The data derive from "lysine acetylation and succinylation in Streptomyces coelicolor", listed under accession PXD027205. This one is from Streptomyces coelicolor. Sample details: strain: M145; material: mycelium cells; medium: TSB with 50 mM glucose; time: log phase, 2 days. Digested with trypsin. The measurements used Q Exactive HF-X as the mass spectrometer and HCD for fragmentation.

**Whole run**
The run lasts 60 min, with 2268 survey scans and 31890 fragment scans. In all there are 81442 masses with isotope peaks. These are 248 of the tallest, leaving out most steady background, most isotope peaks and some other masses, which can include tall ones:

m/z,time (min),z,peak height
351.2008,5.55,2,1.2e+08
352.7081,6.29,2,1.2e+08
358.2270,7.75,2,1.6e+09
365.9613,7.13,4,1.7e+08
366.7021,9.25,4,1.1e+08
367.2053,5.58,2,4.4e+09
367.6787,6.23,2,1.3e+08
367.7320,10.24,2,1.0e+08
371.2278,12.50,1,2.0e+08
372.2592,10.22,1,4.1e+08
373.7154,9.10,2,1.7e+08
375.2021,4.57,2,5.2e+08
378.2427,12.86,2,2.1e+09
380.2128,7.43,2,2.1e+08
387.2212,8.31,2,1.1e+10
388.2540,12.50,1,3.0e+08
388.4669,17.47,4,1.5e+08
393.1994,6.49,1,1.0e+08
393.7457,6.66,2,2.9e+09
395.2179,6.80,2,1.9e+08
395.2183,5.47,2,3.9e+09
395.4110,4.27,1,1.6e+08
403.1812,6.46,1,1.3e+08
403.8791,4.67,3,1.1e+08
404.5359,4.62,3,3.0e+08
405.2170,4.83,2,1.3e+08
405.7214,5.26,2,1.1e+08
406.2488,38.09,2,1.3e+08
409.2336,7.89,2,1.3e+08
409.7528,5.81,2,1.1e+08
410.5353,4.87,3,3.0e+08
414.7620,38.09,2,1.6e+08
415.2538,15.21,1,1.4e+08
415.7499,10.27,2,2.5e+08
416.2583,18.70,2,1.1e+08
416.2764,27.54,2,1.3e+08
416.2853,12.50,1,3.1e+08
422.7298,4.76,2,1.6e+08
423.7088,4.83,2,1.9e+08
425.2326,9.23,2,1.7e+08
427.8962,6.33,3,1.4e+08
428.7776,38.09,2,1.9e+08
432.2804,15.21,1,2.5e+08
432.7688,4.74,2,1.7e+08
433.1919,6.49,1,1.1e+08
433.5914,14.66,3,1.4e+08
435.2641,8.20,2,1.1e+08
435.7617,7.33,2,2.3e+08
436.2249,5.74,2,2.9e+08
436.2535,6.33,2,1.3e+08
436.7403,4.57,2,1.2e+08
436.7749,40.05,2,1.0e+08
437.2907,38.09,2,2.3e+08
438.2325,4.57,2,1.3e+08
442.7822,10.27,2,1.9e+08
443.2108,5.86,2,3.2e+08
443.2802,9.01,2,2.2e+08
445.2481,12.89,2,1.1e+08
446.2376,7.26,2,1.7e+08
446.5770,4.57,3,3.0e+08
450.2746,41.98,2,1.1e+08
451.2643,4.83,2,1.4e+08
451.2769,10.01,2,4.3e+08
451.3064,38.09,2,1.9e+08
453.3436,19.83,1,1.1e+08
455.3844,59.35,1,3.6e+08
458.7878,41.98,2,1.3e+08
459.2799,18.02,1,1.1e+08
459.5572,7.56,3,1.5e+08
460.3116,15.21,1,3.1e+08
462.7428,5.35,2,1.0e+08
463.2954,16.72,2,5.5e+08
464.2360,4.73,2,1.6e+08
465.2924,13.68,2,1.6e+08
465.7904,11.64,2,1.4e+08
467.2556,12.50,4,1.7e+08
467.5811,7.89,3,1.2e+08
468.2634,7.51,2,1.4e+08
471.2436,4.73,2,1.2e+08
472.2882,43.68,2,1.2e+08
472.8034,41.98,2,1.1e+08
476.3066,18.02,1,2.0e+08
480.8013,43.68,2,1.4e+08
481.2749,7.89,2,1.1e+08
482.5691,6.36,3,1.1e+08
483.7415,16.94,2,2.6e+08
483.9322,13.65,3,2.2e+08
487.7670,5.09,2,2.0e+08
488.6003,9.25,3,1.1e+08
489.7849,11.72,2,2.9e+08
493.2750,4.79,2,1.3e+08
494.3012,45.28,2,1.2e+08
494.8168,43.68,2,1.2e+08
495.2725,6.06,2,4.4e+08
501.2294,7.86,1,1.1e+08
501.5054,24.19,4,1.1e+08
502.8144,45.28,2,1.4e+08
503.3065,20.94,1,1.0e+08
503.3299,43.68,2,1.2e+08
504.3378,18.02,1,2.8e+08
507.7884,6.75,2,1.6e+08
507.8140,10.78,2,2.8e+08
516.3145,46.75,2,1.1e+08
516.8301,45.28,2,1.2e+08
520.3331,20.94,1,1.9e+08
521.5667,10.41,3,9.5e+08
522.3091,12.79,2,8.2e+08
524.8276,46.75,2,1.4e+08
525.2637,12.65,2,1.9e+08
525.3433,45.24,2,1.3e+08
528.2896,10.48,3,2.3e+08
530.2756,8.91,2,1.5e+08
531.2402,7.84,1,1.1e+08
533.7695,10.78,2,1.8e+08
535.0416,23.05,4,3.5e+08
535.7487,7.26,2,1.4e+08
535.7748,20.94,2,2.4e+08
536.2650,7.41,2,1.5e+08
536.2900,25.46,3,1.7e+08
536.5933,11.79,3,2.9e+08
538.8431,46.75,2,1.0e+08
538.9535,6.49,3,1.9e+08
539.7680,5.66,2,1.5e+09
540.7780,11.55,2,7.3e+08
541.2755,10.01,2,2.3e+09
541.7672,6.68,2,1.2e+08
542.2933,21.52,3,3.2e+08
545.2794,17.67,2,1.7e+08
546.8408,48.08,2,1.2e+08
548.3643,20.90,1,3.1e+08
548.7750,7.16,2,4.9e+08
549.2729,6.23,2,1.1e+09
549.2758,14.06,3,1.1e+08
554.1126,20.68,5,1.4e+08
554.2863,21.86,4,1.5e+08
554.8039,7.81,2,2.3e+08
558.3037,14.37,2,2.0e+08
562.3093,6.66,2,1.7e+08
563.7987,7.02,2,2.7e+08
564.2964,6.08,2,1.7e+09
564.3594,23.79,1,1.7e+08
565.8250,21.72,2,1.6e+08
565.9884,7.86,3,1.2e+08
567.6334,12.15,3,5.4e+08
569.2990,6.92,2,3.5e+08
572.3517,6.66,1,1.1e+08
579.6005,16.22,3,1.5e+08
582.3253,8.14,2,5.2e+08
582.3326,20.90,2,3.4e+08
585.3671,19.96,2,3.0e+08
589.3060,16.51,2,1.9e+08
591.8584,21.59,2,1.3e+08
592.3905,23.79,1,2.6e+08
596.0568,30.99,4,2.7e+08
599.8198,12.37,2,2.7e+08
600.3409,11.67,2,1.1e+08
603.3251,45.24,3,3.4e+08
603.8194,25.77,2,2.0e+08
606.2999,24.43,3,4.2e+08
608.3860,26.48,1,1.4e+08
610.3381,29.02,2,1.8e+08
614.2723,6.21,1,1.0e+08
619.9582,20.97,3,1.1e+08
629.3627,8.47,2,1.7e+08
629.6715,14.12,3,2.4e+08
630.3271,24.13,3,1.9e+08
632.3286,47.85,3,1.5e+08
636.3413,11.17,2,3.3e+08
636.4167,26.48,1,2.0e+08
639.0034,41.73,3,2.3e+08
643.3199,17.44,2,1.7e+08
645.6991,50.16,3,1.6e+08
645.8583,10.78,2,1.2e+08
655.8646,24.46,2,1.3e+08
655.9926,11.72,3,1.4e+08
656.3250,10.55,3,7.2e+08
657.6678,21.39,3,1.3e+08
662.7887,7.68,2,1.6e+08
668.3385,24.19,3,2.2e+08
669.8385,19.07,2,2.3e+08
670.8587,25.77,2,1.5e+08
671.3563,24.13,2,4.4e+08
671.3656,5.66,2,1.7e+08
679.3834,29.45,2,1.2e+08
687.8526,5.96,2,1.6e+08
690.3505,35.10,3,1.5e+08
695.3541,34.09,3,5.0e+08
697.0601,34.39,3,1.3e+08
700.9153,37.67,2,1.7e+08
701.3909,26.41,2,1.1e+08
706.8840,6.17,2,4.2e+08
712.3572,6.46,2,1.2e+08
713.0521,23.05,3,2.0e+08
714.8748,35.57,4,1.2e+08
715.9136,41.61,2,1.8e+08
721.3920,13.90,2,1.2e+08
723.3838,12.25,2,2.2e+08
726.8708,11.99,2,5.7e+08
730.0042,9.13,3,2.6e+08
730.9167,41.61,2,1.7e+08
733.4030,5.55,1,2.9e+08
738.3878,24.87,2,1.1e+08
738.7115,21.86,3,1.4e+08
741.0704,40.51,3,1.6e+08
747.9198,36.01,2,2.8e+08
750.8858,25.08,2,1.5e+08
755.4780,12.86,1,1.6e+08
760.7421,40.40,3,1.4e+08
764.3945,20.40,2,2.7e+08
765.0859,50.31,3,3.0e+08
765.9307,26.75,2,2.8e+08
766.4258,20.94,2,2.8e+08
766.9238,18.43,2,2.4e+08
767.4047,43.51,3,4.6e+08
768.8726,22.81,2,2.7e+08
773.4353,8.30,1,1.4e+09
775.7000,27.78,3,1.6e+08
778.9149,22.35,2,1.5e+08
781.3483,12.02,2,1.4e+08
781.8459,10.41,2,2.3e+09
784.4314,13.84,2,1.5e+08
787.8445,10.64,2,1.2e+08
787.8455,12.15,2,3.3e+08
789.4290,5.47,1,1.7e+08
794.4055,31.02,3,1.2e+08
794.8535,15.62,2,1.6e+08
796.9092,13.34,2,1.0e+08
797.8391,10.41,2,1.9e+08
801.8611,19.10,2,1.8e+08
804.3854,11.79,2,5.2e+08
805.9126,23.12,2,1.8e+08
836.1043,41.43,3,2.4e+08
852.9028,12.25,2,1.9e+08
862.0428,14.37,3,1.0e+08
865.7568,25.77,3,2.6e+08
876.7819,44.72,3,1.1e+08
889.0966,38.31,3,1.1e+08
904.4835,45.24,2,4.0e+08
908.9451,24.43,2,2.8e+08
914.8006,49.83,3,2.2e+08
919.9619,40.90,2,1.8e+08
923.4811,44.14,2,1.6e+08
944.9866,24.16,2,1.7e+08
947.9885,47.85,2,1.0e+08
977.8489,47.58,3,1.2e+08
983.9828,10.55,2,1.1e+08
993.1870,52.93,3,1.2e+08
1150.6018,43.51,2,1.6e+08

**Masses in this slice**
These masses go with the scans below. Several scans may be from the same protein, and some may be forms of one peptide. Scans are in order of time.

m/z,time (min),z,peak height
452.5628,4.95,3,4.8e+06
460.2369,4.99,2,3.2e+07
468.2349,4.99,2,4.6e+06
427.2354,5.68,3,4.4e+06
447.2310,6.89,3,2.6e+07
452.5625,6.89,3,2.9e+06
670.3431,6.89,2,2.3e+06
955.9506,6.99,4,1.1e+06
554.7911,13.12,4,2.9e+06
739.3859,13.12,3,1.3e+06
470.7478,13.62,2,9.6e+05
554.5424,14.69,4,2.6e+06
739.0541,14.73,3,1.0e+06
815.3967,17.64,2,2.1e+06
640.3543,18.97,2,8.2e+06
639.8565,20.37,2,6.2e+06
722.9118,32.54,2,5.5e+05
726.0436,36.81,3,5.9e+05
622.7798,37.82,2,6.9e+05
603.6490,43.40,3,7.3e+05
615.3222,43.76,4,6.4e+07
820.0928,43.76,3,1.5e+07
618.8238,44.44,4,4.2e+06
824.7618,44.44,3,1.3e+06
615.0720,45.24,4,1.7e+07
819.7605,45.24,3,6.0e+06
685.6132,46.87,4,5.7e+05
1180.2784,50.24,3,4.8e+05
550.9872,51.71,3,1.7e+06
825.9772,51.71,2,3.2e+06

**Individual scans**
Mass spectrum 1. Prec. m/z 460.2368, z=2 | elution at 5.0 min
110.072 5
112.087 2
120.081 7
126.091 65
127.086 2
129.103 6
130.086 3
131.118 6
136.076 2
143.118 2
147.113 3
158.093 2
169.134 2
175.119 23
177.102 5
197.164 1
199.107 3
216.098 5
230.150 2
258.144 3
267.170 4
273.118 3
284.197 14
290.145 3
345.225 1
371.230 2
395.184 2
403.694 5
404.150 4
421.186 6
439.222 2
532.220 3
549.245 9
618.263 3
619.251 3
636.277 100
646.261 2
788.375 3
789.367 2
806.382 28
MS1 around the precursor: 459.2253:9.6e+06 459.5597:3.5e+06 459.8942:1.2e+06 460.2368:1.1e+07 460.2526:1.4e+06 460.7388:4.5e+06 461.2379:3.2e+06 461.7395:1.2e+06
Interpretation: LK[+42.0106]SQMDR
Confidence: almost certain
Close rivals: nothing close
Source protein: Glutaredoxin-like protein (SCO5187, Q9FCK1)
Fragment annotation:
112.087 Imm-R-NH3
126.091 Imm-K(ac)-NH3
143.118 Imm-K(ac)
158.093 y1-NH3+
175.119 y1+
216.098 int SQ
230.150 int K[+42.0106]S-CO
258.144 int K[+42.0106]S
267.170 b2-NH3+
273.118 y2-NH3+
284.197 b2+
290.145 y2+
371.230 b3+
395.184 y6-NH3++
403.694 y6++
421.186 y3+
532.220 y4-NH3+
549.245 y4+
618.263 y5-H2O+
619.251 y5-NH3+
636.277 y5+
788.375 y6-H2O+
806.382 y6+

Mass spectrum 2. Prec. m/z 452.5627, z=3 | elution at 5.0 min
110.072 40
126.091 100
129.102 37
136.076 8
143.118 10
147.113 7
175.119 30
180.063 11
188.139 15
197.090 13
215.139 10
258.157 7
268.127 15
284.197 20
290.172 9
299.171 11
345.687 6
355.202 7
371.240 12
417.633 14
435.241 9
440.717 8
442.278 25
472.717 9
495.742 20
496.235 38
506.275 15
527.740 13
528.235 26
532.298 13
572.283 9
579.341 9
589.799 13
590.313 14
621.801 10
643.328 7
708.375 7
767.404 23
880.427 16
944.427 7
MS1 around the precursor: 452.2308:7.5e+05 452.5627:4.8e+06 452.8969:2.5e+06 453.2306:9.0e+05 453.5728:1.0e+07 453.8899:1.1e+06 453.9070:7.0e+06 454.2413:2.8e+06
Interpretation: IK[+42.0106]QGDEHALM[+15.9949]R
Confidence: almost certain
Close rivals: nothing close
Source protein: Stress response protein (SCO3727, Q9L0X7)
Fragment annotation:
110.072 Imm-H
126.091 Imm-K(ac)-NH3
143.118 Imm-K(ac)
175.119 y1+
258.157 y2-CH4SO+
284.197 b2+
371.240 y3-CH4SO+
435.241 y3+
440.717 y8-CH4SO++
442.278 y4-CH4SO+
472.717 y8++
506.275 y4+
527.740 y9-H2O++
528.235 y9-NH3++
589.799 y10-CH4SO++
621.801 y10++
643.328 y5+
708.375 y6-CH4SO+
880.427 y8-CH4SO+
944.427 y8+

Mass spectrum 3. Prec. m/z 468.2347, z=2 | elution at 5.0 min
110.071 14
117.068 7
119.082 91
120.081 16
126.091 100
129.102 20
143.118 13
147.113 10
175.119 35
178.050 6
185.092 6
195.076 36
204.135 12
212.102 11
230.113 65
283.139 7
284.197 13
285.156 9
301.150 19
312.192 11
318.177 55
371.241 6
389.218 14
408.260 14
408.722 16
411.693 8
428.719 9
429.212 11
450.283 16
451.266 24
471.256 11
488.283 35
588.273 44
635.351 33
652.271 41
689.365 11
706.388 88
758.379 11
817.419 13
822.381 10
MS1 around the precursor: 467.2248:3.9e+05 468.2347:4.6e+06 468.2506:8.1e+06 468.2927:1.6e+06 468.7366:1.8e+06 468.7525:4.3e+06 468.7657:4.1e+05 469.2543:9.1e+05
Relative to scan 1, the neutral mass is about 16.00 Da heavier. Shared peaks include that scan's b2+ and y1+. Moved by the same mass, divided by the ion's charge: scan 1's y5+ to 652.271, y6+ to 822.381, y6++ to 411.693.
Interpretation: LK[+42.0106]SQM[+15.9949]DR
Confidence: highly likely
Close rivals: nothing close
Source protein: Glutaredoxin-like protein (SCO5187, Q9FCK1)
Fragment annotation:
126.091 Imm-K(ac)-NH3
143.118 Imm-K(ac)
175.119 y1+
284.197 b2+
411.693 y6++
588.273 y5-CH4SO+
652.271 y5+
758.379 y6-CH4SO+
822.381 y6+

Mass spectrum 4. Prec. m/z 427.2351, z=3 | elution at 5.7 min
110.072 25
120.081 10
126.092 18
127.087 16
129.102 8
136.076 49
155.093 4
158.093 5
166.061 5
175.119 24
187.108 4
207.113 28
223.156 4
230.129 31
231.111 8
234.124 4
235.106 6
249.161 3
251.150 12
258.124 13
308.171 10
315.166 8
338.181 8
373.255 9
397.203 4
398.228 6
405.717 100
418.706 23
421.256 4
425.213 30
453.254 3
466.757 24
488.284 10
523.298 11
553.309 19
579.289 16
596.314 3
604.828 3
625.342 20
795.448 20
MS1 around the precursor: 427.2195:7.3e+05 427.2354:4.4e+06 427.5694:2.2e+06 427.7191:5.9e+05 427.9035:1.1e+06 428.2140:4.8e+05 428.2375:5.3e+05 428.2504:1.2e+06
Interpretation: AYLHK[+42.0106]HDVVR
Confidence: almost certain
Close rivals: nothing close
Source protein: Uncharacterized protein (SCO1089, Q9K3Q9)
Fragment annotation:
110.072 Imm-H
126.092 Imm-K(ac)-NH3
136.076 Imm-Y
158.093 y1-NH3+
175.119 y1+
207.113 a2+
223.156 int LH-CO
234.124 b4-H2O++
235.106 b2+
251.150 int LH
308.171 int HK[+42.0106]
373.255 y3+
398.228 y6++
421.256 int LHK[+42.0106]
466.757 y7++
488.284 y4+
523.298 y8++
596.314 y9-NH3++
604.828 y9++
625.342 y5+
795.448 y6+

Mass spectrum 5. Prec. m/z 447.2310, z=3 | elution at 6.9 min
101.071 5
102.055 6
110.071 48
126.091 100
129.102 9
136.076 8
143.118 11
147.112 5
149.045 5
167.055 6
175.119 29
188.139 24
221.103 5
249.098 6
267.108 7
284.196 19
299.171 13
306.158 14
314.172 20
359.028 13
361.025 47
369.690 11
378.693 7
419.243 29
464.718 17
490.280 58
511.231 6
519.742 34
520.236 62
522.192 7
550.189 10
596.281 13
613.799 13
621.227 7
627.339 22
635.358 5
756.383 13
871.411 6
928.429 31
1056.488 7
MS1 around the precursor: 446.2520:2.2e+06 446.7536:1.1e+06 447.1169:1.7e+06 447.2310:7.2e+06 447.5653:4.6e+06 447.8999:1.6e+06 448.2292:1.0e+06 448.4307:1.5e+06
Against scan 2, the neutral mass is about 16.00 Da lighter. Recurring here: that scan's b2+ and y1+. Shifted by that mass, divided by the ion's charge: scan 2's y3+ to 419.243, y4+ to 490.280, y5+ to 627.339, y8+ to 928.429, y8++ to 464.718.
Interpretation: IK[+42.0106]QGDEHALMR
Confidence: almost certain
Close rivals: nothing close
Source protein: Stress response protein (SCO3727, Q9L0X7)
Fragment annotation:
101.071 Imm-Q
102.055 Imm-E
110.071 Imm-H
126.091 Imm-K(ac)-NH3
143.118 Imm-K(ac)
175.119 y1+
249.098 int EH-H2O
267.108 int EH
284.196 b2+
299.171 int K[+42.0106]Q
306.158 y2+
314.172 y5++
369.690 y6-H2O++
378.693 y6++
419.243 y3+
464.718 y8++
490.280 y4+
519.742 y9-H2O++
520.236 y9-NH3++
613.799 y10++
627.339 y5+
756.383 y6+
871.411 y7+
928.429 y8+
1056.488 y9+

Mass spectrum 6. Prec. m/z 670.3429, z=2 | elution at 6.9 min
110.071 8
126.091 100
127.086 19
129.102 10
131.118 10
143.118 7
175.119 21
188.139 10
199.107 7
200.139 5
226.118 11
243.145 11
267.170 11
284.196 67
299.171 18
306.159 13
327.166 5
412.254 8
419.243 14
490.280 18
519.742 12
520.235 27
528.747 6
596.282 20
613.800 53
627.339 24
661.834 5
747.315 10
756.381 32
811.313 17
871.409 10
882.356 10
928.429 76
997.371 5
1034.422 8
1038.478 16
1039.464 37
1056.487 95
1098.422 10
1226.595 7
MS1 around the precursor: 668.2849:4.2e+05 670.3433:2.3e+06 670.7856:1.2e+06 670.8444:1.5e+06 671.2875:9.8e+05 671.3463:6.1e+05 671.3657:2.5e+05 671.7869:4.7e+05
Same neutral mass as scan 5, at another charge and at about the same time. Shared peaks include scan 5's y3+, y4+, y5+, y6+, y7+, y8+, y9+ and y10++.
Interpretation: IK[+42.0106]QGDEHALMR
Confidence: almost certain
Close rivals: nothing close
Source protein: Stress response protein (SCO3727, Q9L0X7)
Fragment annotation:
110.071 Imm-H
126.091 Imm-K(ac)-NH3
143.118 Imm-K(ac)
175.119 y1+
267.170 b2-NH3+
284.196 b2+
299.171 int K[+42.0106]Q
306.159 y2+
412.254 b3+
419.243 y3+
490.280 y4+
519.742 y9-H2O++
520.235 y9-NH3++
528.747 y9++
613.800 y10++
627.339 y5+
661.834 precursor-NH3++
756.381 y6+
871.409 y7+
928.429 y8+
1038.478 y9-H2O+
1039.464 y9-NH3+
1056.487 y9+
1226.595 y10+

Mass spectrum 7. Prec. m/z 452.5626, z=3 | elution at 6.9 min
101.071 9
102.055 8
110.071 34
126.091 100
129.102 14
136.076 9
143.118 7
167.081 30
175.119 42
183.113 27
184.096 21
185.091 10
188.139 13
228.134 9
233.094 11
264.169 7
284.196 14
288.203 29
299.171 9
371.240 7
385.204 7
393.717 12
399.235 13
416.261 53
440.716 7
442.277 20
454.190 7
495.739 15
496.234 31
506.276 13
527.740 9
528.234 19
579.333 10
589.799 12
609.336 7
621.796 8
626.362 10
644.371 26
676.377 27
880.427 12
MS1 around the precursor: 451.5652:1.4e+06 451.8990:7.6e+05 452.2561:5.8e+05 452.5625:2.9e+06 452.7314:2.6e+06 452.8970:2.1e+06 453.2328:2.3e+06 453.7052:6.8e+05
Same precursor as scan 2, but 2 min later. Shared peaks include that scan's b2+, y1+, y4+ and y10++.
Interpretation: IK[+42.0106]QGDEHALM[+15.9949]R
Confidence: highly likely
Close rivals: nothing close
Source protein: Stress response protein (SCO3727, Q9L0X7)
Fragment annotation:
101.071 Imm-Q
102.055 Imm-E
110.071 Imm-H
126.091 Imm-K(ac)-NH3
143.118 Imm-K(ac)
175.119 y1+
284.196 b2+
371.240 y3-CH4SO+
442.277 y4-CH4SO+
506.276 y4+
527.740 y9-H2O++
528.234 y9-NH3++
579.333 y5-CH4SO+
589.799 y10-CH4SO++
621.796 y10++
880.427 y8-CH4SO+

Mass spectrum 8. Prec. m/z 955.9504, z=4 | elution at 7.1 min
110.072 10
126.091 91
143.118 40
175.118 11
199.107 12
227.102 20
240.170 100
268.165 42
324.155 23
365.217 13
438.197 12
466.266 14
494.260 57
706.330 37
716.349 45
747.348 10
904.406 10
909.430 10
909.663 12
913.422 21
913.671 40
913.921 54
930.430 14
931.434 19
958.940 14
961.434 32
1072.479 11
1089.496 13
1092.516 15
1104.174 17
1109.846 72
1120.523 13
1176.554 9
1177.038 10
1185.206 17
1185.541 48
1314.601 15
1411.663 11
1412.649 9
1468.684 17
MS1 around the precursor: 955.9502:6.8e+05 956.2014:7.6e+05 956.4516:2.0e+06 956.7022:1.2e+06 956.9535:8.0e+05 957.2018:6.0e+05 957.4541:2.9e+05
Interpretation: K[+42.0106]PPEPPQDQQHQQGPPQHQQGPPQQGGMPQQGMR
Confidence: highly likely
Close rivals: nothing close
Source protein: Cell wall synthesis protein Wag31 (SCO2077, Q9S2X4)
Fragment annotation:
110.072 Imm-H
126.091 Imm-K(ac)-NH3
143.118 a1+
175.118 y1+
199.107 int PE-CO
227.102 int PE
240.170 a2+
268.165 b2+
324.155 int PPE
365.217 b3+
438.197 int PPQD
466.266 a4+
494.260 b4+
706.330 y13++
716.349 y6+
904.406 y8+
913.422 y33++++
913.671 y33++++ isotope
913.921 y33++++ 2nd isotope
961.434 y9+
1072.479 y10-NH3+
1089.496 y10+
1092.516 y20++
1109.846 y30+++
1176.554 y22-NH3++
1177.038 b20++
1185.206 y32+++
1185.541 y32+++ isotope
1314.601 y12+
1411.663 y13+
1468.684 y14+

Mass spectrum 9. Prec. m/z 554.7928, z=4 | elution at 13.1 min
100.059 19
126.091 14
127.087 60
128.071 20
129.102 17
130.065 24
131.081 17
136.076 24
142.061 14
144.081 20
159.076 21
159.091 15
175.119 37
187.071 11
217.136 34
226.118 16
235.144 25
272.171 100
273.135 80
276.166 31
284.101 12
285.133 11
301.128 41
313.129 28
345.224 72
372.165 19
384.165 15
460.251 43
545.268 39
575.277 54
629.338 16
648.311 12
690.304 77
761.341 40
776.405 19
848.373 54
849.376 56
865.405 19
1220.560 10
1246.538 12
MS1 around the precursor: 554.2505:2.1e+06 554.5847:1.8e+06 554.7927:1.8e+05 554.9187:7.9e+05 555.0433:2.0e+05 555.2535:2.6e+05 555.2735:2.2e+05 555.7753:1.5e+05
Interpretation: IVVDK[+43.0058]HHGSLQVESVPGDTR
Confidence: less likely
Close rivals: [+43.0058]-IVVDKHHGSLQVESVPGDTR - less likely
Same sequence; the site is what is uncertain.
Source protein: histidine kinase (SCO7297, Q9K4L7), if the peptide is right
Fragment annotation under the best match:
175.119 y1+
273.135 y5++
276.166 y2+
545.268 y5+
629.338 b11++

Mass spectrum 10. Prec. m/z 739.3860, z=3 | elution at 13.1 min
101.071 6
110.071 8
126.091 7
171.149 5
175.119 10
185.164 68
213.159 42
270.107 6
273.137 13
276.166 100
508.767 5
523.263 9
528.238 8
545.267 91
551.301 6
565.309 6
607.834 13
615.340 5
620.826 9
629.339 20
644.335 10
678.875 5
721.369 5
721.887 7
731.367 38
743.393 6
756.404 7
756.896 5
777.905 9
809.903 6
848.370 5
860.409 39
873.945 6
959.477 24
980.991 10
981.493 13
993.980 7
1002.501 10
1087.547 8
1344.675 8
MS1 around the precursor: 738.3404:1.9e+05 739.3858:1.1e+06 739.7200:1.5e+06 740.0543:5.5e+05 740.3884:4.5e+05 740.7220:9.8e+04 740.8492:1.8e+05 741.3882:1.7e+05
Interpretation: IVVDK[+43.0058]HHGSLQVESVPGDTR
Confidence: about even
Close rivals: nothing close
Source protein: histidine kinase (SCO7297, Q9K4L7), if the peptide is right
Fragment annotation:
101.071 Imm-Q
110.071 Imm-H
175.119 y1+
185.164 a2+
213.159 b2+
270.107 int PGD
273.137 y5++
276.166 y2+
508.767 b9++
523.263 int VDK[+43.0058]H
528.238 y5-NH3+
545.267 y5+
565.309 b10++
620.826 b11-NH3++
629.339 b11++
644.335 y6+
678.875 b12++
731.367 y7+
743.393 b13++
777.905 b14-H2O++
809.903 y15++
860.409 y8+
959.477 y9+
993.980 y18-NH3++
1002.501 y18++
1344.675 y13+

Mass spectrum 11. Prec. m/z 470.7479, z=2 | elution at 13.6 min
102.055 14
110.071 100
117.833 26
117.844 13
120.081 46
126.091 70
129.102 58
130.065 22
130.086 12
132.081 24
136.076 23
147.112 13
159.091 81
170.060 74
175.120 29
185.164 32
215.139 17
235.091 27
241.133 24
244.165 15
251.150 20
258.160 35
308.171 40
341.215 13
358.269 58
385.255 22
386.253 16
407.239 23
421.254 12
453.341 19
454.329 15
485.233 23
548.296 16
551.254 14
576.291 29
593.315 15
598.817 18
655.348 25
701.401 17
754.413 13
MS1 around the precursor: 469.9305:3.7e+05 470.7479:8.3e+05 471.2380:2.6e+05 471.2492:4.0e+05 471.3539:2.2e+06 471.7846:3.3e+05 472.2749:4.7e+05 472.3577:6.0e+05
Interpretation: WVK[+42.0106]HLTD
Confidence: almost certain
Close rivals: nothing close
Source protein: Acetyltransferase (SCO1250, Q9FCB7)
Fragment annotation:
110.071 Imm-H
126.091 Imm-K(ac)-NH3
159.091 Imm-W
235.091 y2+
258.160 a2+
407.239 int VK[+42.0106]H
421.254 int K[+42.0106]HL
485.233 y4+
576.291 b4-NH3+
593.315 b4+
655.348 y5+
754.413 y6+

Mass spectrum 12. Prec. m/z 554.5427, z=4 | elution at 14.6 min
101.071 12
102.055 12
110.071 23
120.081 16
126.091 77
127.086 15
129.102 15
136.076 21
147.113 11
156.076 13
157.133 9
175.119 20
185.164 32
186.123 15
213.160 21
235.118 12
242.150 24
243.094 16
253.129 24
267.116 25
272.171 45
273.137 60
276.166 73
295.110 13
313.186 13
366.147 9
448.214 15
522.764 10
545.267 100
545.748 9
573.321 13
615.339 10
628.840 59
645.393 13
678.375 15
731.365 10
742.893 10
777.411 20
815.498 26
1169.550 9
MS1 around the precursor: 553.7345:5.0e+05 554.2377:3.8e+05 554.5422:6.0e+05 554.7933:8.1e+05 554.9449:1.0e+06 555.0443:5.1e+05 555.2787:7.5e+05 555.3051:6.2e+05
Interpretation: IVVDK[+42.0106]HHGSLQVESVPGDTR
Confidence: highly likely
Close rivals: nothing close
Source protein: histidine kinase (SCO7297, Q9K4L7)
Fragment annotation:
101.071 Imm-Q
102.055 Imm-E
110.071 Imm-H
126.091 Imm-K(ac)-NH3
175.119 y1+
185.164 a2+
213.160 b2+
242.150 int LQ
273.137 y5++
276.166 y2+
448.214 y4+
545.267 y5+
628.840 b11++
678.375 b12++
731.365 y7+
742.893 b13++
777.411 b14-H2O++

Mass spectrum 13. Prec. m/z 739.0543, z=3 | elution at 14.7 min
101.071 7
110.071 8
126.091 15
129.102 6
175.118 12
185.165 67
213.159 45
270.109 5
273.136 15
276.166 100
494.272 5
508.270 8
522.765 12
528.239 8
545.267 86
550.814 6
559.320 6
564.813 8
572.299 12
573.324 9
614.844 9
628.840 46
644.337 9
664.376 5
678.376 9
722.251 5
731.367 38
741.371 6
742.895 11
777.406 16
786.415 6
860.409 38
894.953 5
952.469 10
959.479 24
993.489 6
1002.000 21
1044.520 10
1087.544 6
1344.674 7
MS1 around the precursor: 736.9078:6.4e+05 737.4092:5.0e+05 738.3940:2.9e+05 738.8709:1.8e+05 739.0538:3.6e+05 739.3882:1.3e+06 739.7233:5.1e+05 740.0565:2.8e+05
Same neutral mass as scan 12, in a different charge state and at about the same time. Recurring here: that scan's b11++, b12++, b13++, y1+, y2+, y5+, y5++ and y7+.
Interpretation: IVVDK[+42.0106]HHGSLQVESVPGDTR
Confidence: almost certain
Close rivals: nothing close
Source protein: histidine kinase (SCO7297, Q9K4L7)
Fragment annotation:
101.071 Imm-Q
110.071 Imm-H
126.091 Imm-K(ac)-NH3
175.118 y1+
185.165 a2+
213.159 b2+
270.109 int PGD
273.136 y5++
276.166 y2+
508.270 b9++
528.239 y5-NH3+
545.267 y5+
564.813 b10++
628.840 b11++
644.337 y6+
678.376 b12++
731.367 y7+
741.371 y14++
742.895 b13++
777.406 b14-H2O++
786.415 b14++
860.409 y8+
894.953 y16++
952.469 y17++
959.479 y9+
993.489 y18-NH3++
1002.000 y18++
1087.544 y10+
1344.674 y13+

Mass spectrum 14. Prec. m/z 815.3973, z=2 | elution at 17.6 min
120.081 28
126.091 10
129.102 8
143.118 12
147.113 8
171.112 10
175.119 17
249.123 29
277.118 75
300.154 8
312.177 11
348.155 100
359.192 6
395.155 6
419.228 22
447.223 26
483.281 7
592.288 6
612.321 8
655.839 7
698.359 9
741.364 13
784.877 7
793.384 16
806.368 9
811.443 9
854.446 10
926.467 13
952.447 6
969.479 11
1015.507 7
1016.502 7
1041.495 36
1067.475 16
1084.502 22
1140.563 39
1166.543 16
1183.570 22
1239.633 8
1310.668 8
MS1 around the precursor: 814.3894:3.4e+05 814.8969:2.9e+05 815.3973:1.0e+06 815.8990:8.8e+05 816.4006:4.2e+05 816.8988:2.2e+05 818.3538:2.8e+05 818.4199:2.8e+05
Interpretation: no reliable match

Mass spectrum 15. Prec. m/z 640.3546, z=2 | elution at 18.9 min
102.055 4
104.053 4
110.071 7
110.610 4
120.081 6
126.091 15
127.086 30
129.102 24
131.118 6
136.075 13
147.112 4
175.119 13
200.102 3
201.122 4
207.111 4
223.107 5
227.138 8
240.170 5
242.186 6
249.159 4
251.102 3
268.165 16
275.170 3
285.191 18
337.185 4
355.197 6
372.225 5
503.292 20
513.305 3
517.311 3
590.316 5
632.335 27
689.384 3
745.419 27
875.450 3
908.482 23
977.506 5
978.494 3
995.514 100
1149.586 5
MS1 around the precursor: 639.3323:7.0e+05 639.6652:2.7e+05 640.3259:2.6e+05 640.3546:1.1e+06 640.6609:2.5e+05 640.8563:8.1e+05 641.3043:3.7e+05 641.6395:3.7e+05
Interpretation: LK[+43.0058]SYLESQLR
Confidence: highly likely
Close rivals: nothing close
Source protein: Cell wall synthesis protein Wag31 (SCO2077, Q9S2X4)
Fragment annotation:
102.055 Imm-E
136.075 Imm-Y
175.119 y1+
223.107 int SY-CO
251.102 int SY
268.165 b2-NH3+
285.191 b2+
355.197 b3-NH3+
372.225 b3+
503.292 y4+
632.335 y5+
745.419 y6+
908.482 y7+
977.506 y8-H2O+
978.494 y8-NH3+
995.514 y8+
1149.586 y9-NH3+

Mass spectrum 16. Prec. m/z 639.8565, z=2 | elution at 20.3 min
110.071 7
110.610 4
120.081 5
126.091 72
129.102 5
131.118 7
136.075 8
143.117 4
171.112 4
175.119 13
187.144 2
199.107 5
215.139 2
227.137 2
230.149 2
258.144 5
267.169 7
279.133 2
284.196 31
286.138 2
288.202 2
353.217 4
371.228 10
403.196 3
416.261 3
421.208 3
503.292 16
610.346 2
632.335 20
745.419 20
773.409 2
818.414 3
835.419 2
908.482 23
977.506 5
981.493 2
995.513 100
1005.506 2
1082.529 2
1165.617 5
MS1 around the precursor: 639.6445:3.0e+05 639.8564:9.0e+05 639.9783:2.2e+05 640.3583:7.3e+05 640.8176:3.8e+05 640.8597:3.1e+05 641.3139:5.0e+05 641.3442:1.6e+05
Against scan 15, the neutral mass is about 1.00 Da lighter. Shared peaks include scan 15's y1+, y4+, y5+, y6+, y7+ and y8+. Shifted by that mass: scan 15's b2+ to 284.196, b3+ to 371.228.
Interpretation: LK[+42.0106]SYLESQLR
Confidence: almost certain
Close rivals: nothing close
Source protein: Cell wall synthesis protein Wag31 (SCO2077, Q9S2X4)
Fragment annotation:
126.091 Imm-K(ac)-NH3
136.075 Imm-Y
143.117 Imm-K(ac)
175.119 y1+
230.149 int K[+42.0106]S-CO
258.144 int K[+42.0106]S
267.169 b2-NH3+
284.196 b2+
288.202 y2+
353.217 b3-H2O+
371.228 b3+
403.196 int K[+42.0106]SY-H2O
416.261 y3+
421.208 int K[+42.0106]SY
503.292 y4+
632.335 y5+
745.419 y6+
908.482 y7+
977.506 y8-H2O+
995.513 y8+
1165.617 y9+

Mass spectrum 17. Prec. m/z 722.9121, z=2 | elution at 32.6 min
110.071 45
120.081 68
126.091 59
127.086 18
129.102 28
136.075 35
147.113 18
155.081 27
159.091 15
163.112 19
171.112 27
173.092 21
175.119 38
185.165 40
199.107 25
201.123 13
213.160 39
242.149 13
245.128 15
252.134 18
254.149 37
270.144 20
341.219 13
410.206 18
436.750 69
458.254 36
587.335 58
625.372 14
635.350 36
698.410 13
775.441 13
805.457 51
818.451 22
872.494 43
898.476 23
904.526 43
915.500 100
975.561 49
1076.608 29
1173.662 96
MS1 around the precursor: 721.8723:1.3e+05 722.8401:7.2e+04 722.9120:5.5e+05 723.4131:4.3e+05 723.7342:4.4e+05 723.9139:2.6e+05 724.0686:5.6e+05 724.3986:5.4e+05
Interpretation: ATVPTAVK[+42.0106]AEFIR
Confidence: almost certain
Close rivals: nothing close
Source protein: Hydroxymethylglutaryl-CoA lyase (hmgL, Q9L075)
Fragment annotation:
120.081 Imm-F
126.091 Imm-K(ac)-NH3
155.081 b2-H2O+
171.112 int AV
173.092 b2+
175.119 y1+
199.107 int PT
201.123 int TV
242.149 int K[+42.0106]A
252.134 int PTA-H2O
254.149 b3-H2O+
270.144 int PTA
341.219 int AVK[+42.0106]
587.335 y10++
635.350 y5+
805.457 y6+
904.526 y7+
975.561 y8+
1076.608 y9+
1173.662 y10+

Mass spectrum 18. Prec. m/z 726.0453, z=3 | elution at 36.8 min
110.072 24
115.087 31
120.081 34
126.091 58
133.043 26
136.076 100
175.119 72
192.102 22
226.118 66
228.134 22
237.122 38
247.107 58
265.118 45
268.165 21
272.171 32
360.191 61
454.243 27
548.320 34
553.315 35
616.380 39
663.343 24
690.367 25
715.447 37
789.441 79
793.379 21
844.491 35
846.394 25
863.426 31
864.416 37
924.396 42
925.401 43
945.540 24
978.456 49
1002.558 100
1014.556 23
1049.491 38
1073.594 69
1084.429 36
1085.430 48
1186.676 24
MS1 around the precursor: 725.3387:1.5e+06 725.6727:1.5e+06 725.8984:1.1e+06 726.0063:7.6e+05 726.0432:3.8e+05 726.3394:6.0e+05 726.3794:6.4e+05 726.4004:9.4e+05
Interpretation: VHPK[+42.0106]WVPQLADAEDLYPR
Confidence: almost certain
Close rivals: nothing close
Source protein: Hydroxymethylglutaryl-CoA lyase (hmgL, Q9L075)
Fragment annotation:
110.072 Imm-H
126.091 Imm-K(ac)-NH3
136.076 Imm-Y
175.119 y1+
272.171 y2+
454.243 int PK[+42.0106]W
548.320 y4+
553.315 int PK[+42.0106]WV
663.343 y5+
690.367 b5+
789.441 b6+
846.394 y7-NH3+
863.426 y7+
978.456 y8+
1014.556 b8+
1049.491 y9+

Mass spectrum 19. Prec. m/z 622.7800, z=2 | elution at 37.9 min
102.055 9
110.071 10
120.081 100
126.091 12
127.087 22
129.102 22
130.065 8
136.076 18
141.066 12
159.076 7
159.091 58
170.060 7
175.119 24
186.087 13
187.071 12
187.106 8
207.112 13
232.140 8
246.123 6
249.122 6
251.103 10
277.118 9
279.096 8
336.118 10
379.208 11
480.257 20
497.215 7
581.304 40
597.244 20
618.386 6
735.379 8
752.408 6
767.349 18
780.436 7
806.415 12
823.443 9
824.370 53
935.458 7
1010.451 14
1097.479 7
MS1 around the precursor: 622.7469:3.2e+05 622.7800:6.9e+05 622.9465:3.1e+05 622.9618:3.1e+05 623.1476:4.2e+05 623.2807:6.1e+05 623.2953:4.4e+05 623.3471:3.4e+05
Interpretation: FSWGGIFC[+57.0215]DR
Confidence: almost certain
Close rivals: nothing close
Source protein: Uncharacterized protein (SCO1089, Q9K3Q9)
Fragment annotation:
120.081 Imm-F
159.091 Imm-W
175.119 y1+
207.112 a2+
497.215 y8-NH3++
597.244 y4+
767.349 y6+
824.370 y7+
1010.451 y8+
1097.479 y9+

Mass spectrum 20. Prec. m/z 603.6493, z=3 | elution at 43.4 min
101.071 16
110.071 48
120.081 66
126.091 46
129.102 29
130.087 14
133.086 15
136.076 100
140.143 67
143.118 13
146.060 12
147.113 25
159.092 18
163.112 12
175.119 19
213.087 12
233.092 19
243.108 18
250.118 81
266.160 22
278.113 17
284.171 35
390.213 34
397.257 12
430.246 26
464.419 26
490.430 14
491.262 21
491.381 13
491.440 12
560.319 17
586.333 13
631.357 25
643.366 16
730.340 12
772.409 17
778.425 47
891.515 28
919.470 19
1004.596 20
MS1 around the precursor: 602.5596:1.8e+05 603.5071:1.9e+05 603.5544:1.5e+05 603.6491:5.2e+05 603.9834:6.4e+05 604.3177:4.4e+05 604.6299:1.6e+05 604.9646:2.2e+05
Interpretation: NYDGLGGQLLFAYLHK
Confidence: almost certain
Close rivals: nothing close
Source protein: Uncharacterized protein (SCO1089, Q9K3Q9)
Fragment annotation:
101.071 Imm-Q
110.071 Imm-H
120.081 Imm-F
129.102 y1-H2O+
130.087 y1-NH3+
136.076 Imm-Y
147.113 y1+
243.108 int GGQ
250.118 a2+
266.160 y2-H2O+
278.113 b2+
284.171 y2+
397.257 y3+
560.319 y4+
631.357 y5+
778.425 y6+
891.515 y7+
1004.596 y8+

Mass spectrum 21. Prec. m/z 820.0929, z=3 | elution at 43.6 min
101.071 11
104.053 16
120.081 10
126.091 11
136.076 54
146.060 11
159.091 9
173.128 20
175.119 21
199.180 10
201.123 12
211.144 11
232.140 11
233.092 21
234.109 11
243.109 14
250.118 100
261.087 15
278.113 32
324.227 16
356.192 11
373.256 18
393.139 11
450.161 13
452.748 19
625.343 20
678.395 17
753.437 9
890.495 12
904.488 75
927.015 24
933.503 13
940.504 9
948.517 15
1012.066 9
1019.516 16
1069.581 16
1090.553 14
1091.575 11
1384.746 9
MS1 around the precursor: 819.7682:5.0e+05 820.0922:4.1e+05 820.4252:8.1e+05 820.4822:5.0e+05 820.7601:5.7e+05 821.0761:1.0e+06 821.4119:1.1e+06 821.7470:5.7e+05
Interpretation: unknown

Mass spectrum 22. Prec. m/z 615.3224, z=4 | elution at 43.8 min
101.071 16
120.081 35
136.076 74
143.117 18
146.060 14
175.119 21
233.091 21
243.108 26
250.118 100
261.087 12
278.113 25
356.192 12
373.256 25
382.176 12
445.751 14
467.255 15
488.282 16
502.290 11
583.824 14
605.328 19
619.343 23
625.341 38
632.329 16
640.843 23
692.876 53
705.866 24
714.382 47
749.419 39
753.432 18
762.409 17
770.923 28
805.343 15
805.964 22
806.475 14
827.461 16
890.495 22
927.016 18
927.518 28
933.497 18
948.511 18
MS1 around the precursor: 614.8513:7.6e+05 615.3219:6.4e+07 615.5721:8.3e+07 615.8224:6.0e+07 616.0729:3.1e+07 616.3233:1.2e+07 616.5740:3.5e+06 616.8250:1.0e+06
Interpretation: none found

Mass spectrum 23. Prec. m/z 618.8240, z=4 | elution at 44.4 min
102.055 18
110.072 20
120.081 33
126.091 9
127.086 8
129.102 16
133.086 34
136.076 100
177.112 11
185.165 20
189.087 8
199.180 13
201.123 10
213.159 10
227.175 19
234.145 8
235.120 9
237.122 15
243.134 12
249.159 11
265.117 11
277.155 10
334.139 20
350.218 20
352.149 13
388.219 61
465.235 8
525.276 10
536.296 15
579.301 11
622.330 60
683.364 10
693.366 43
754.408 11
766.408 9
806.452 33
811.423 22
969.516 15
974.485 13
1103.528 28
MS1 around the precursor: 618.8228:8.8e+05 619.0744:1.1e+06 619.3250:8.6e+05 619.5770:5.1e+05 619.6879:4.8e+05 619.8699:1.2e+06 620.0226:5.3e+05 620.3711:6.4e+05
Interpretation: IVHWFAGYELVSTYLAPHPGSK
Confidence: almost certain
Close rivals: nothing close
Source protein: Uncharacterized protein (SCO1089, Q9K3Q9)
Fragment annotation:
102.055 Imm-E
110.072 Imm-H
120.081 Imm-F
129.102 y1-H2O+
136.076 Imm-Y
185.165 a2+
189.087 int ST
213.159 b2+
234.145 y2+
235.120 int PH
237.122 int TY-CO
243.134 int EL
249.159 int YL-CO
265.117 int TY
277.155 int YL
334.139 int STY-H2O
350.218 b3+
352.149 int STY
388.219 y4+
465.235 int STYL
525.276 y5+
536.296 b4+
579.301 y11++
622.330 y6+
683.364 b5+
693.366 y7+
754.408 b6+
806.452 y8+
811.423 b7+
969.516 y9+
974.485 b8+
1103.528 b9+

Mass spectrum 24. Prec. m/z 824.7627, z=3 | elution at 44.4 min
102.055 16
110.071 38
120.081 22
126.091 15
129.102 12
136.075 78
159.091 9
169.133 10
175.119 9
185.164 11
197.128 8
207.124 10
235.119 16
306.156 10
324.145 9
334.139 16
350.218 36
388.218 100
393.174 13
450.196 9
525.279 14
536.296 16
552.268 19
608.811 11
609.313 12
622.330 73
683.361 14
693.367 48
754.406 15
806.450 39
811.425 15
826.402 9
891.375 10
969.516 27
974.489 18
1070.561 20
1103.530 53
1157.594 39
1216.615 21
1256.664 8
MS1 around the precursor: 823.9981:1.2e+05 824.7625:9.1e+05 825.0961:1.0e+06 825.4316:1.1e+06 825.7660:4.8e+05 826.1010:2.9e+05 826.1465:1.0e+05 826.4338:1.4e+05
Same neutral mass as scan 23, in a different charge state and at about the same time. Shared peaks include that scan's b8+, b9+, y4+, y5+, y6+, y7+, y8+ and y9+.
Interpretation: IVHWFAGYELVSTYLAPHPGSK
Confidence: almost certain
Close rivals: nothing close
Source protein: Uncharacterized protein (SCO1089, Q9K3Q9)
Fragment annotation:
102.055 Imm-E
110.071 Imm-H
120.081 Imm-F
129.102 y1-H2O+
136.075 Imm-Y
159.091 Imm-W
185.164 a2+
207.124 int PH-CO
235.119 int PH
306.156 int APH
324.145 int HW
350.218 b3+
388.218 y4+
525.279 y5+
536.296 b4+
552.268 b9++
608.811 b10++
609.313 b10++ isotope
622.330 y6+
683.361 b5+
693.367 y7+
754.406 b6+
806.450 y8+
811.425 b7+
969.516 y9+
974.489 b8+
1070.561 y10+
1103.530 b9+
1157.594 y11+
1216.615 b10+
1256.664 y12+

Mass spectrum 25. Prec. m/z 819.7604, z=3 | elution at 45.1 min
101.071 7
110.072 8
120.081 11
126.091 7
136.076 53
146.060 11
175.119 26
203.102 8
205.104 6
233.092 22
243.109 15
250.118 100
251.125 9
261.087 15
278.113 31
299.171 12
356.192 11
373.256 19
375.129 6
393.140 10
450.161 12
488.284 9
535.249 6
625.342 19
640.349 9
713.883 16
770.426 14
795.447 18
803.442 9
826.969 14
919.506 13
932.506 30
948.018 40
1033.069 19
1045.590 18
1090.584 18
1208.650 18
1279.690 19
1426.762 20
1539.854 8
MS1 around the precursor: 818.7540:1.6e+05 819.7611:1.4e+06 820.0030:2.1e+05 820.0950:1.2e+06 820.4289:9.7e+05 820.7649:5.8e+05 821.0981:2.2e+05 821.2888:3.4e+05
Relative to scan 4, the neutral mass is about 1177.58 Da heavier. Shared peaks include scan 4's y1+, y3+, y4+, y5+ and y6+.
Interpretation: NYDGLGGQLLFAYLHK[+42.0106]HDVVR
Confidence: almost certain
Close rivals: nothing close
Source protein: Uncharacterized protein (SCO1089, Q9K3Q9)
Fragment annotation:
101.071 Imm-Q
110.072 Imm-H
120.081 Imm-F
126.091 Imm-K(ac)-NH3
136.076 Imm-Y
175.119 y1+
243.109 int GGQ
250.118 a2+
261.087 b2-NH3+
278.113 b2+
299.171 int GQL
356.192 int LGGQ
373.256 y3+
375.129 b3-H2O+
393.140 b3+
450.161 b4+
488.284 y4+
625.342 y5+
640.349 y10++
713.883 y11++
770.426 y12++
795.447 y6+
826.969 y13++
919.506 y15++
932.506 y7+
948.018 y16++
1033.069 y18++
1045.590 y8+
1090.584 y19++
1208.650 y9+
1279.690 y10+
1426.762 y11+
1539.854 y12+

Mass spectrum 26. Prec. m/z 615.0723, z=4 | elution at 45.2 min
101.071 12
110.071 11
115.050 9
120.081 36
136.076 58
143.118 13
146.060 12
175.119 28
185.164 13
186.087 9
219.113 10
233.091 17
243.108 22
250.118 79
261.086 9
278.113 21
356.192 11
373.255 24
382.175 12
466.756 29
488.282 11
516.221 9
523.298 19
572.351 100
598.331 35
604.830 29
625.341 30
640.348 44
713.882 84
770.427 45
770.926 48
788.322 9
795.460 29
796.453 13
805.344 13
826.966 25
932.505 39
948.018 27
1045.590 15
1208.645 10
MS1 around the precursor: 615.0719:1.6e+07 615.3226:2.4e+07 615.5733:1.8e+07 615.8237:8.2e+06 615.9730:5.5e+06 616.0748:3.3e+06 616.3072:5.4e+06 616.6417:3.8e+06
The same neutral mass as scan 25, in a different charge state and at about the same time. Shared peaks include scan 25's y7+, y8+, y9+, y10++, y11++, y12++, y13++ and y16++.
Interpretation: NYDGLGGQLLFAYLHK[+42.0106]HDVVR
Confidence: almost certain
Close rivals: nothing close
Source protein: Uncharacterized protein (SCO1089, Q9K3Q9)
Fragment annotation:
101.071 Imm-Q
110.071 Imm-H
115.050 int GG
120.081 Imm-F
136.076 Imm-Y
143.118 Imm-K(ac)
175.119 y1+
186.087 int GQ
219.113 int FA
243.108 int GGQ
250.118 a2+
261.086 b2-NH3+
278.113 b2+
356.192 int LGGQ
373.255 y3+
382.175 int FAY
466.756 y7++
488.282 y4+
523.298 y8++
604.830 y9++
625.341 y5+
640.348 y10++
713.882 y11++
770.427 y12++
770.926 y12++ isotope
788.322 b8-NH3+
805.344 b8+
826.966 y13++
932.505 y7+
948.018 y16++
1045.590 y8+
1208.645 y9+

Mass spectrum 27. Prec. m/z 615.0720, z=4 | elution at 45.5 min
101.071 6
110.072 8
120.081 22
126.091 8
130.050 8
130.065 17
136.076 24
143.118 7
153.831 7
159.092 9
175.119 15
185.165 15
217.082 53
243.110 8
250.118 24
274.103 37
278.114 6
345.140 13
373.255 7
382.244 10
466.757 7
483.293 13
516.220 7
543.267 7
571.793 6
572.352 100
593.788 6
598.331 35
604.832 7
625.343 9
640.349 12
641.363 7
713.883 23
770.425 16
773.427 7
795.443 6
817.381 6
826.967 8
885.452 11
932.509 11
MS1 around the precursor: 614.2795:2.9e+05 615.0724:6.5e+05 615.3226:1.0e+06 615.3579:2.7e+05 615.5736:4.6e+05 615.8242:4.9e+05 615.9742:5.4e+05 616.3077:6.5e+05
The same neutral mass as scan 25, at another charge and at about the same time. Shared peaks include scan 25's y3+, y5+, y6+, y7+, y10++, y11++, y12++ and y13++.
Interpretation: NYDGLGGQLLFAYLHK[+42.0106]HDVVR
Confidence: almost certain
Close rivals: nothing close
Source protein: Uncharacterized protein (SCO1089, Q9K3Q9)
Fragment annotation:
101.071 Imm-Q
110.072 Imm-H
120.081 Imm-F
126.091 Imm-K(ac)-NH3
136.076 Imm-Y
143.118 Imm-K(ac)
175.119 y1+
243.110 int GGQ
250.118 a2+
278.114 b2+
373.255 y3+
466.757 y7++
604.832 y9++
625.343 y5+
640.349 y10++
713.883 y11++
770.425 y12++
795.443 y6+
826.967 y13++
932.509 y7+

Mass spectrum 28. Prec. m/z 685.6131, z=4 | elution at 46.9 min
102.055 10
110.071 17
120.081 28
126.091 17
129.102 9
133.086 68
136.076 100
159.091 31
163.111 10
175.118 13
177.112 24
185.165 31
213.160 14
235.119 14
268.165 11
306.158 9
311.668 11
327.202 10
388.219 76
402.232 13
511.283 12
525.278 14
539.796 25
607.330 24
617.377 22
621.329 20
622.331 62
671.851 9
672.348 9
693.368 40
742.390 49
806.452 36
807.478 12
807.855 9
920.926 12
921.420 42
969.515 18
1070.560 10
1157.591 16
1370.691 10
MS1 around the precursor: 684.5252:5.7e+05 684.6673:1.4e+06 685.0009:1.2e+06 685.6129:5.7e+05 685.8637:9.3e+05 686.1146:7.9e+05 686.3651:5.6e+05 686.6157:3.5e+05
Against scan 23, the neutral mass is about 267.16 Da heavier. The peaks in common include scan 23's y4+, y5+, y6+, y7+, y8+ and y9+. Shifted by that mass: that scan's b3+ to 617.377 (b5+ here), b9+ to 1370.691 (b11+ here).
Interpretation: PK[+42.0106]IVHWFAGYELVSTYLAPHPGSK
Confidence: almost certain
Close rivals: nothing close
Source protein: Uncharacterized protein (SCO1089, Q9K3Q9)
Fragment annotation:
102.055 Imm-E
110.071 Imm-H
120.081 Imm-F
126.091 Imm-K(ac)-NH3
129.102 y1-H2O+
136.076 Imm-Y
159.091 Imm-W
185.165 int IV-CO
213.160 int IV
235.119 int PH
268.165 b2+
306.158 int APH
311.668 y6++
388.219 y4+
402.232 b6++
511.283 b8++
525.278 y5+
539.796 b9++
617.377 b5+
621.329 b10++
622.331 y6+
693.368 y7+
742.390 b12++
806.452 y8+
969.515 y9+
1070.560 y10+
1157.591 y11+
1370.691 b11+

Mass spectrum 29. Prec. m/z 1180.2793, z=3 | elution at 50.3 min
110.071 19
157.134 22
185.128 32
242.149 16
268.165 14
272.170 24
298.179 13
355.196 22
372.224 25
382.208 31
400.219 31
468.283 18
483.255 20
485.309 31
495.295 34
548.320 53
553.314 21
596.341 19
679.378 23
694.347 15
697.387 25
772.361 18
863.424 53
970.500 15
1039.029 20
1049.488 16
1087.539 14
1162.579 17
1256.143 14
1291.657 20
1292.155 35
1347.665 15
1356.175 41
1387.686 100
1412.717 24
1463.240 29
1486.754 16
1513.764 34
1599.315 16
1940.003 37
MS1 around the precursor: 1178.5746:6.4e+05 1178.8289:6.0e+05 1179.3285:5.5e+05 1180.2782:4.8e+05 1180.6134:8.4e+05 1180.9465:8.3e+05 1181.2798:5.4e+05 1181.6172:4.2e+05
Against scan 18, this peptide measures about 1362.70 Da heavier. Shared peaks include scan 18's y2+, y4+, y7+ and y9+.
Interpretation: LAGTGLTTIEATSFVHPK[+42.0106]WVPQLADAEDLYPR
Confidence: almost certain
Close rivals: nothing close
Source protein: Hydroxymethylglutaryl-CoA lyase (hmgL, Q9L075)
Fragment annotation:
110.071 Imm-H
157.134 a2+
185.128 b2+
242.149 b3+
268.165 int PK[+42.0106]
272.170 y2+
372.224 a5+
382.208 b5-H2O+
400.219 b5+
495.295 b6-H2O+
548.320 y4+
553.314 int PK[+42.0106]WV
596.341 b7-H2O+
694.347 y12++
697.387 b8-H2O+
863.424 y7+
970.500 y16++
1039.029 y17++
1049.488 y9+
1162.579 y10+
1256.143 y21++
1291.657 y22++
1292.155 y22++ isotope
1347.665 y23-NH3++
1356.175 y23++
1387.686 y12+
1412.717 y24++
1463.240 y25++
1486.754 y13+
1513.764 y26++
1940.003 y16+

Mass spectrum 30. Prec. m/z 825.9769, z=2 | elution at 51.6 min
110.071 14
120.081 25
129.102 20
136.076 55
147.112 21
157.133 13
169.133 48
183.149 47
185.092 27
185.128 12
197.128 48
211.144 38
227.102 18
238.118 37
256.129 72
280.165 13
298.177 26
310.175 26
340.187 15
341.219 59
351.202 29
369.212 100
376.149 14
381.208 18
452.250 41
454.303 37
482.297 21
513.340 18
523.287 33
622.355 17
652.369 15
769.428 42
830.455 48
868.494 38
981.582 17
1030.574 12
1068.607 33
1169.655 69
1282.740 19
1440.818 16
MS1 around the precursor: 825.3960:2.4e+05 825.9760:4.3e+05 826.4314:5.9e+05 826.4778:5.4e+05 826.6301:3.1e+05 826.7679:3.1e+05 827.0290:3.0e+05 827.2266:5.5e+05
Interpretation: LPSAITSIVFVAAAYK
Confidence: almost certain
Close rivals: nothing close
Source protein: Stress response protein (SCO3727, Q9L0X7)
Fragment annotation:
120.081 Imm-F
129.102 y1-H2O+
136.076 Imm-Y
147.112 y1+
157.133 int AI-CO
183.149 a2+
185.092 int PS
185.128 int AI
211.144 b2+
238.118 int PSA-H2O
256.129 int PSA
280.165 b3-H2O+
298.177 b3+
310.175 y2+
341.219 a4+
351.202 b4-H2O+
369.212 b4+
452.250 y4+
454.303 a5+
482.297 b5+
523.287 y5+
622.355 y6+
652.369 b7-H2O+
769.428 y7+
868.494 y8+
981.582 y9+
1068.607 y10+
1169.655 y11+
1282.740 y12+
1440.818 y14+

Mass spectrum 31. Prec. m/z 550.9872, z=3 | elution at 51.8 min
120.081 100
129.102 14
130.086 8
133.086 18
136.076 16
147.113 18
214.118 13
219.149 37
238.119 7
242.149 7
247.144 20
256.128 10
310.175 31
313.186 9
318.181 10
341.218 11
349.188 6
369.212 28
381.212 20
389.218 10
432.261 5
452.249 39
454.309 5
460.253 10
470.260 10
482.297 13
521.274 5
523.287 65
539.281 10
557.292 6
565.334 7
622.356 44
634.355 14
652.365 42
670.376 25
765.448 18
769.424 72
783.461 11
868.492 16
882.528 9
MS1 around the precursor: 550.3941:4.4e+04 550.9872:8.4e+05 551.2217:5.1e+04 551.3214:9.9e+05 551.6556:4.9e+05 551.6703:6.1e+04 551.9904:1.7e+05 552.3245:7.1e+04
The same neutral mass as scan 30, in a different charge state and at about the same time. Recurring here: scan 30's b5+, y1+, y2+, y4+, y5+, y6+, y7+ and y8+.
Interpretation: LPSAITSIVFVAAAYK
Confidence: almost certain
Close rivals: nothing close
Source protein: Stress response protein (SCO3727, Q9L0X7)
Fragment annotation:
120.081 Imm-F
129.102 y1-H2O+
130.086 y1-NH3+
136.076 Imm-Y
147.113 y1+
214.118 int AAA
219.149 int VF-CO
238.119 int PSA-H2O
242.149 int VAA
247.144 int VF
256.128 int PSA
310.175 y2+
313.186 int VAAA
318.181 int FVA
341.218 a4+
369.212 b4+
381.212 y3+
389.218 int FVAA
452.249 y4+
470.260 int PSAIT
482.297 b5+
523.287 y5+
557.292 int PSAITS
565.334 b6-H2O+
622.356 y6+
652.365 b7-H2O+
670.376 b7+
765.448 b8-H2O+
769.424 y7+
783.461 b8+
868.492 y8+
882.528 b9+

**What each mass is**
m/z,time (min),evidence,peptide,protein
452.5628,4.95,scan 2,IK[+42.0106]QGDEHALM[+15.9949]R,Stress response protein (Q9L0X7)
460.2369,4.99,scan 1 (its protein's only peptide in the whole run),LK[+42.0106]SQMDR,Glutaredoxin-like protein (Q9FCK1) (rests on one peptide)
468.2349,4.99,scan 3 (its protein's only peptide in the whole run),LK[+42.0106]SQM[+15.9949]DR,Glutaredoxin-like protein (Q9FCK1) (rests on one peptide)
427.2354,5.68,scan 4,AYLHK[+42.0106]HDVVR,Uncharacterized protein (Q9K3Q9)
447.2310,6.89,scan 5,IK[+42.0106]QGDEHALMR,Stress response protein (Q9L0X7)
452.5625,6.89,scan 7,IK[+42.0106]QGDEHALM[+15.9949]R,Stress response protein (Q9L0X7)
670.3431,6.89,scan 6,IK[+42.0106]QGDEHALMR,Stress response protein (Q9L0X7)
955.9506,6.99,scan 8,K[+42.0106]PPEPPQDQQHQQGPPQHQQGPPQQGGMPQQGMR,Cell wall synthesis protein Wag31 (Q9S2X4)
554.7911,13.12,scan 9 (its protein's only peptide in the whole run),IVVDK[+43.0058]HHGSLQVESVPGDTR (only a guess),"histidine kinase (Q9K4L7), if the peptide is right (rests on one peptide)"
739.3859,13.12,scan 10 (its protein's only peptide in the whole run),IVVDK[+43.0058]HHGSLQVESVPGDTR (uncertain),"histidine kinase (Q9K4L7), if the peptide is right (rests on one peptide)"
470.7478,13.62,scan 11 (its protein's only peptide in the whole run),WVK[+42.0106]HLTD,Acetyltransferase (Q9FCB7) (rests on one peptide)
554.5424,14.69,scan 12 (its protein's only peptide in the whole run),IVVDK[+42.0106]HHGSLQVESVPGDTR,histidine kinase (Q9K4L7) (rests on one peptide)
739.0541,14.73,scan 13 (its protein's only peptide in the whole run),IVVDK[+42.0106]HHGSLQVESVPGDTR,histidine kinase (Q9K4L7) (rests on one peptide)
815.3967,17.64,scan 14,not assigned,-
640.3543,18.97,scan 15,LK[+43.0058]SYLESQLR,Cell wall synthesis protein Wag31 (Q9S2X4)
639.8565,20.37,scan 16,LK[+42.0106]SYLESQLR,Cell wall synthesis protein Wag31 (Q9S2X4)
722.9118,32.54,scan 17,ATVPTAVK[+42.0106]AEFIR,hmgL
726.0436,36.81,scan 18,VHPK[+42.0106]WVPQLADAEDLYPR,hmgL
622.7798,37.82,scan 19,FSWGGIFC[+57.0215]DR,Uncharacterized protein (Q9K3Q9)
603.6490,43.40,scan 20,NYDGLGGQLLFAYLHK,Uncharacterized protein (Q9K3Q9)
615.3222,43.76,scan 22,not assigned,-
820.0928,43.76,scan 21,not assigned,-
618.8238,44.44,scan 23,IVHWFAGYELVSTYLAPHPGSK,Uncharacterized protein (Q9K3Q9)
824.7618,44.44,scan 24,IVHWFAGYELVSTYLAPHPGSK,Uncharacterized protein (Q9K3Q9)
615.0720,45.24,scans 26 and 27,NYDGLGGQLLFAYLHK[+42.0106]HDVVR,Uncharacterized protein (Q9K3Q9)
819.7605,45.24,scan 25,NYDGLGGQLLFAYLHK[+42.0106]HDVVR,Uncharacterized protein (Q9K3Q9)
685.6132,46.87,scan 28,PK[+42.0106]IVHWFAGYELVSTYLAPHPGSK,Uncharacterized protein (Q9K3Q9)
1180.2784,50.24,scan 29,LAGTGLTTIEATSFVHPK[+42.0106]WVPQLADAEDLYPR,hmgL
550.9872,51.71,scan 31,LPSAITSIVFVAAAYK,Stress response protein (Q9L0X7)
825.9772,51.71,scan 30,LPSAITSIVFVAAAYK,Stress response protein (Q9L0X7)

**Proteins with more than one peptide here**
- Scans 2, 5, 6, 7, 30 and 31: 2 peptides of Stress response protein (SCO3727, Q9L0X7). These scans cover residues 101-116 and 179-189 of its 194 residues.
- Scans 4, 19, 20, 23, 24, 25, 26, 27 and 28: 6 peptides of Uncharacterized protein (SCO1089, Q9K3Q9). These scans cover residues 199-208, 328-348 and 383-406 of its 467 residues.
- Scans 8, 15 and 16: 2 peptides of Cell wall synthesis protein Wag31 (SCO2077, Q9S2X4). These scans cover residues 68-101 and 291-300 of its 398 residues.
- Scans 17, 18 and 29: 3 peptides of Hydroxymethylglutaryl-CoA lyase (hmgL, Q9L075). These scans cover residues 37-49 and 51-82 of its 317 residues.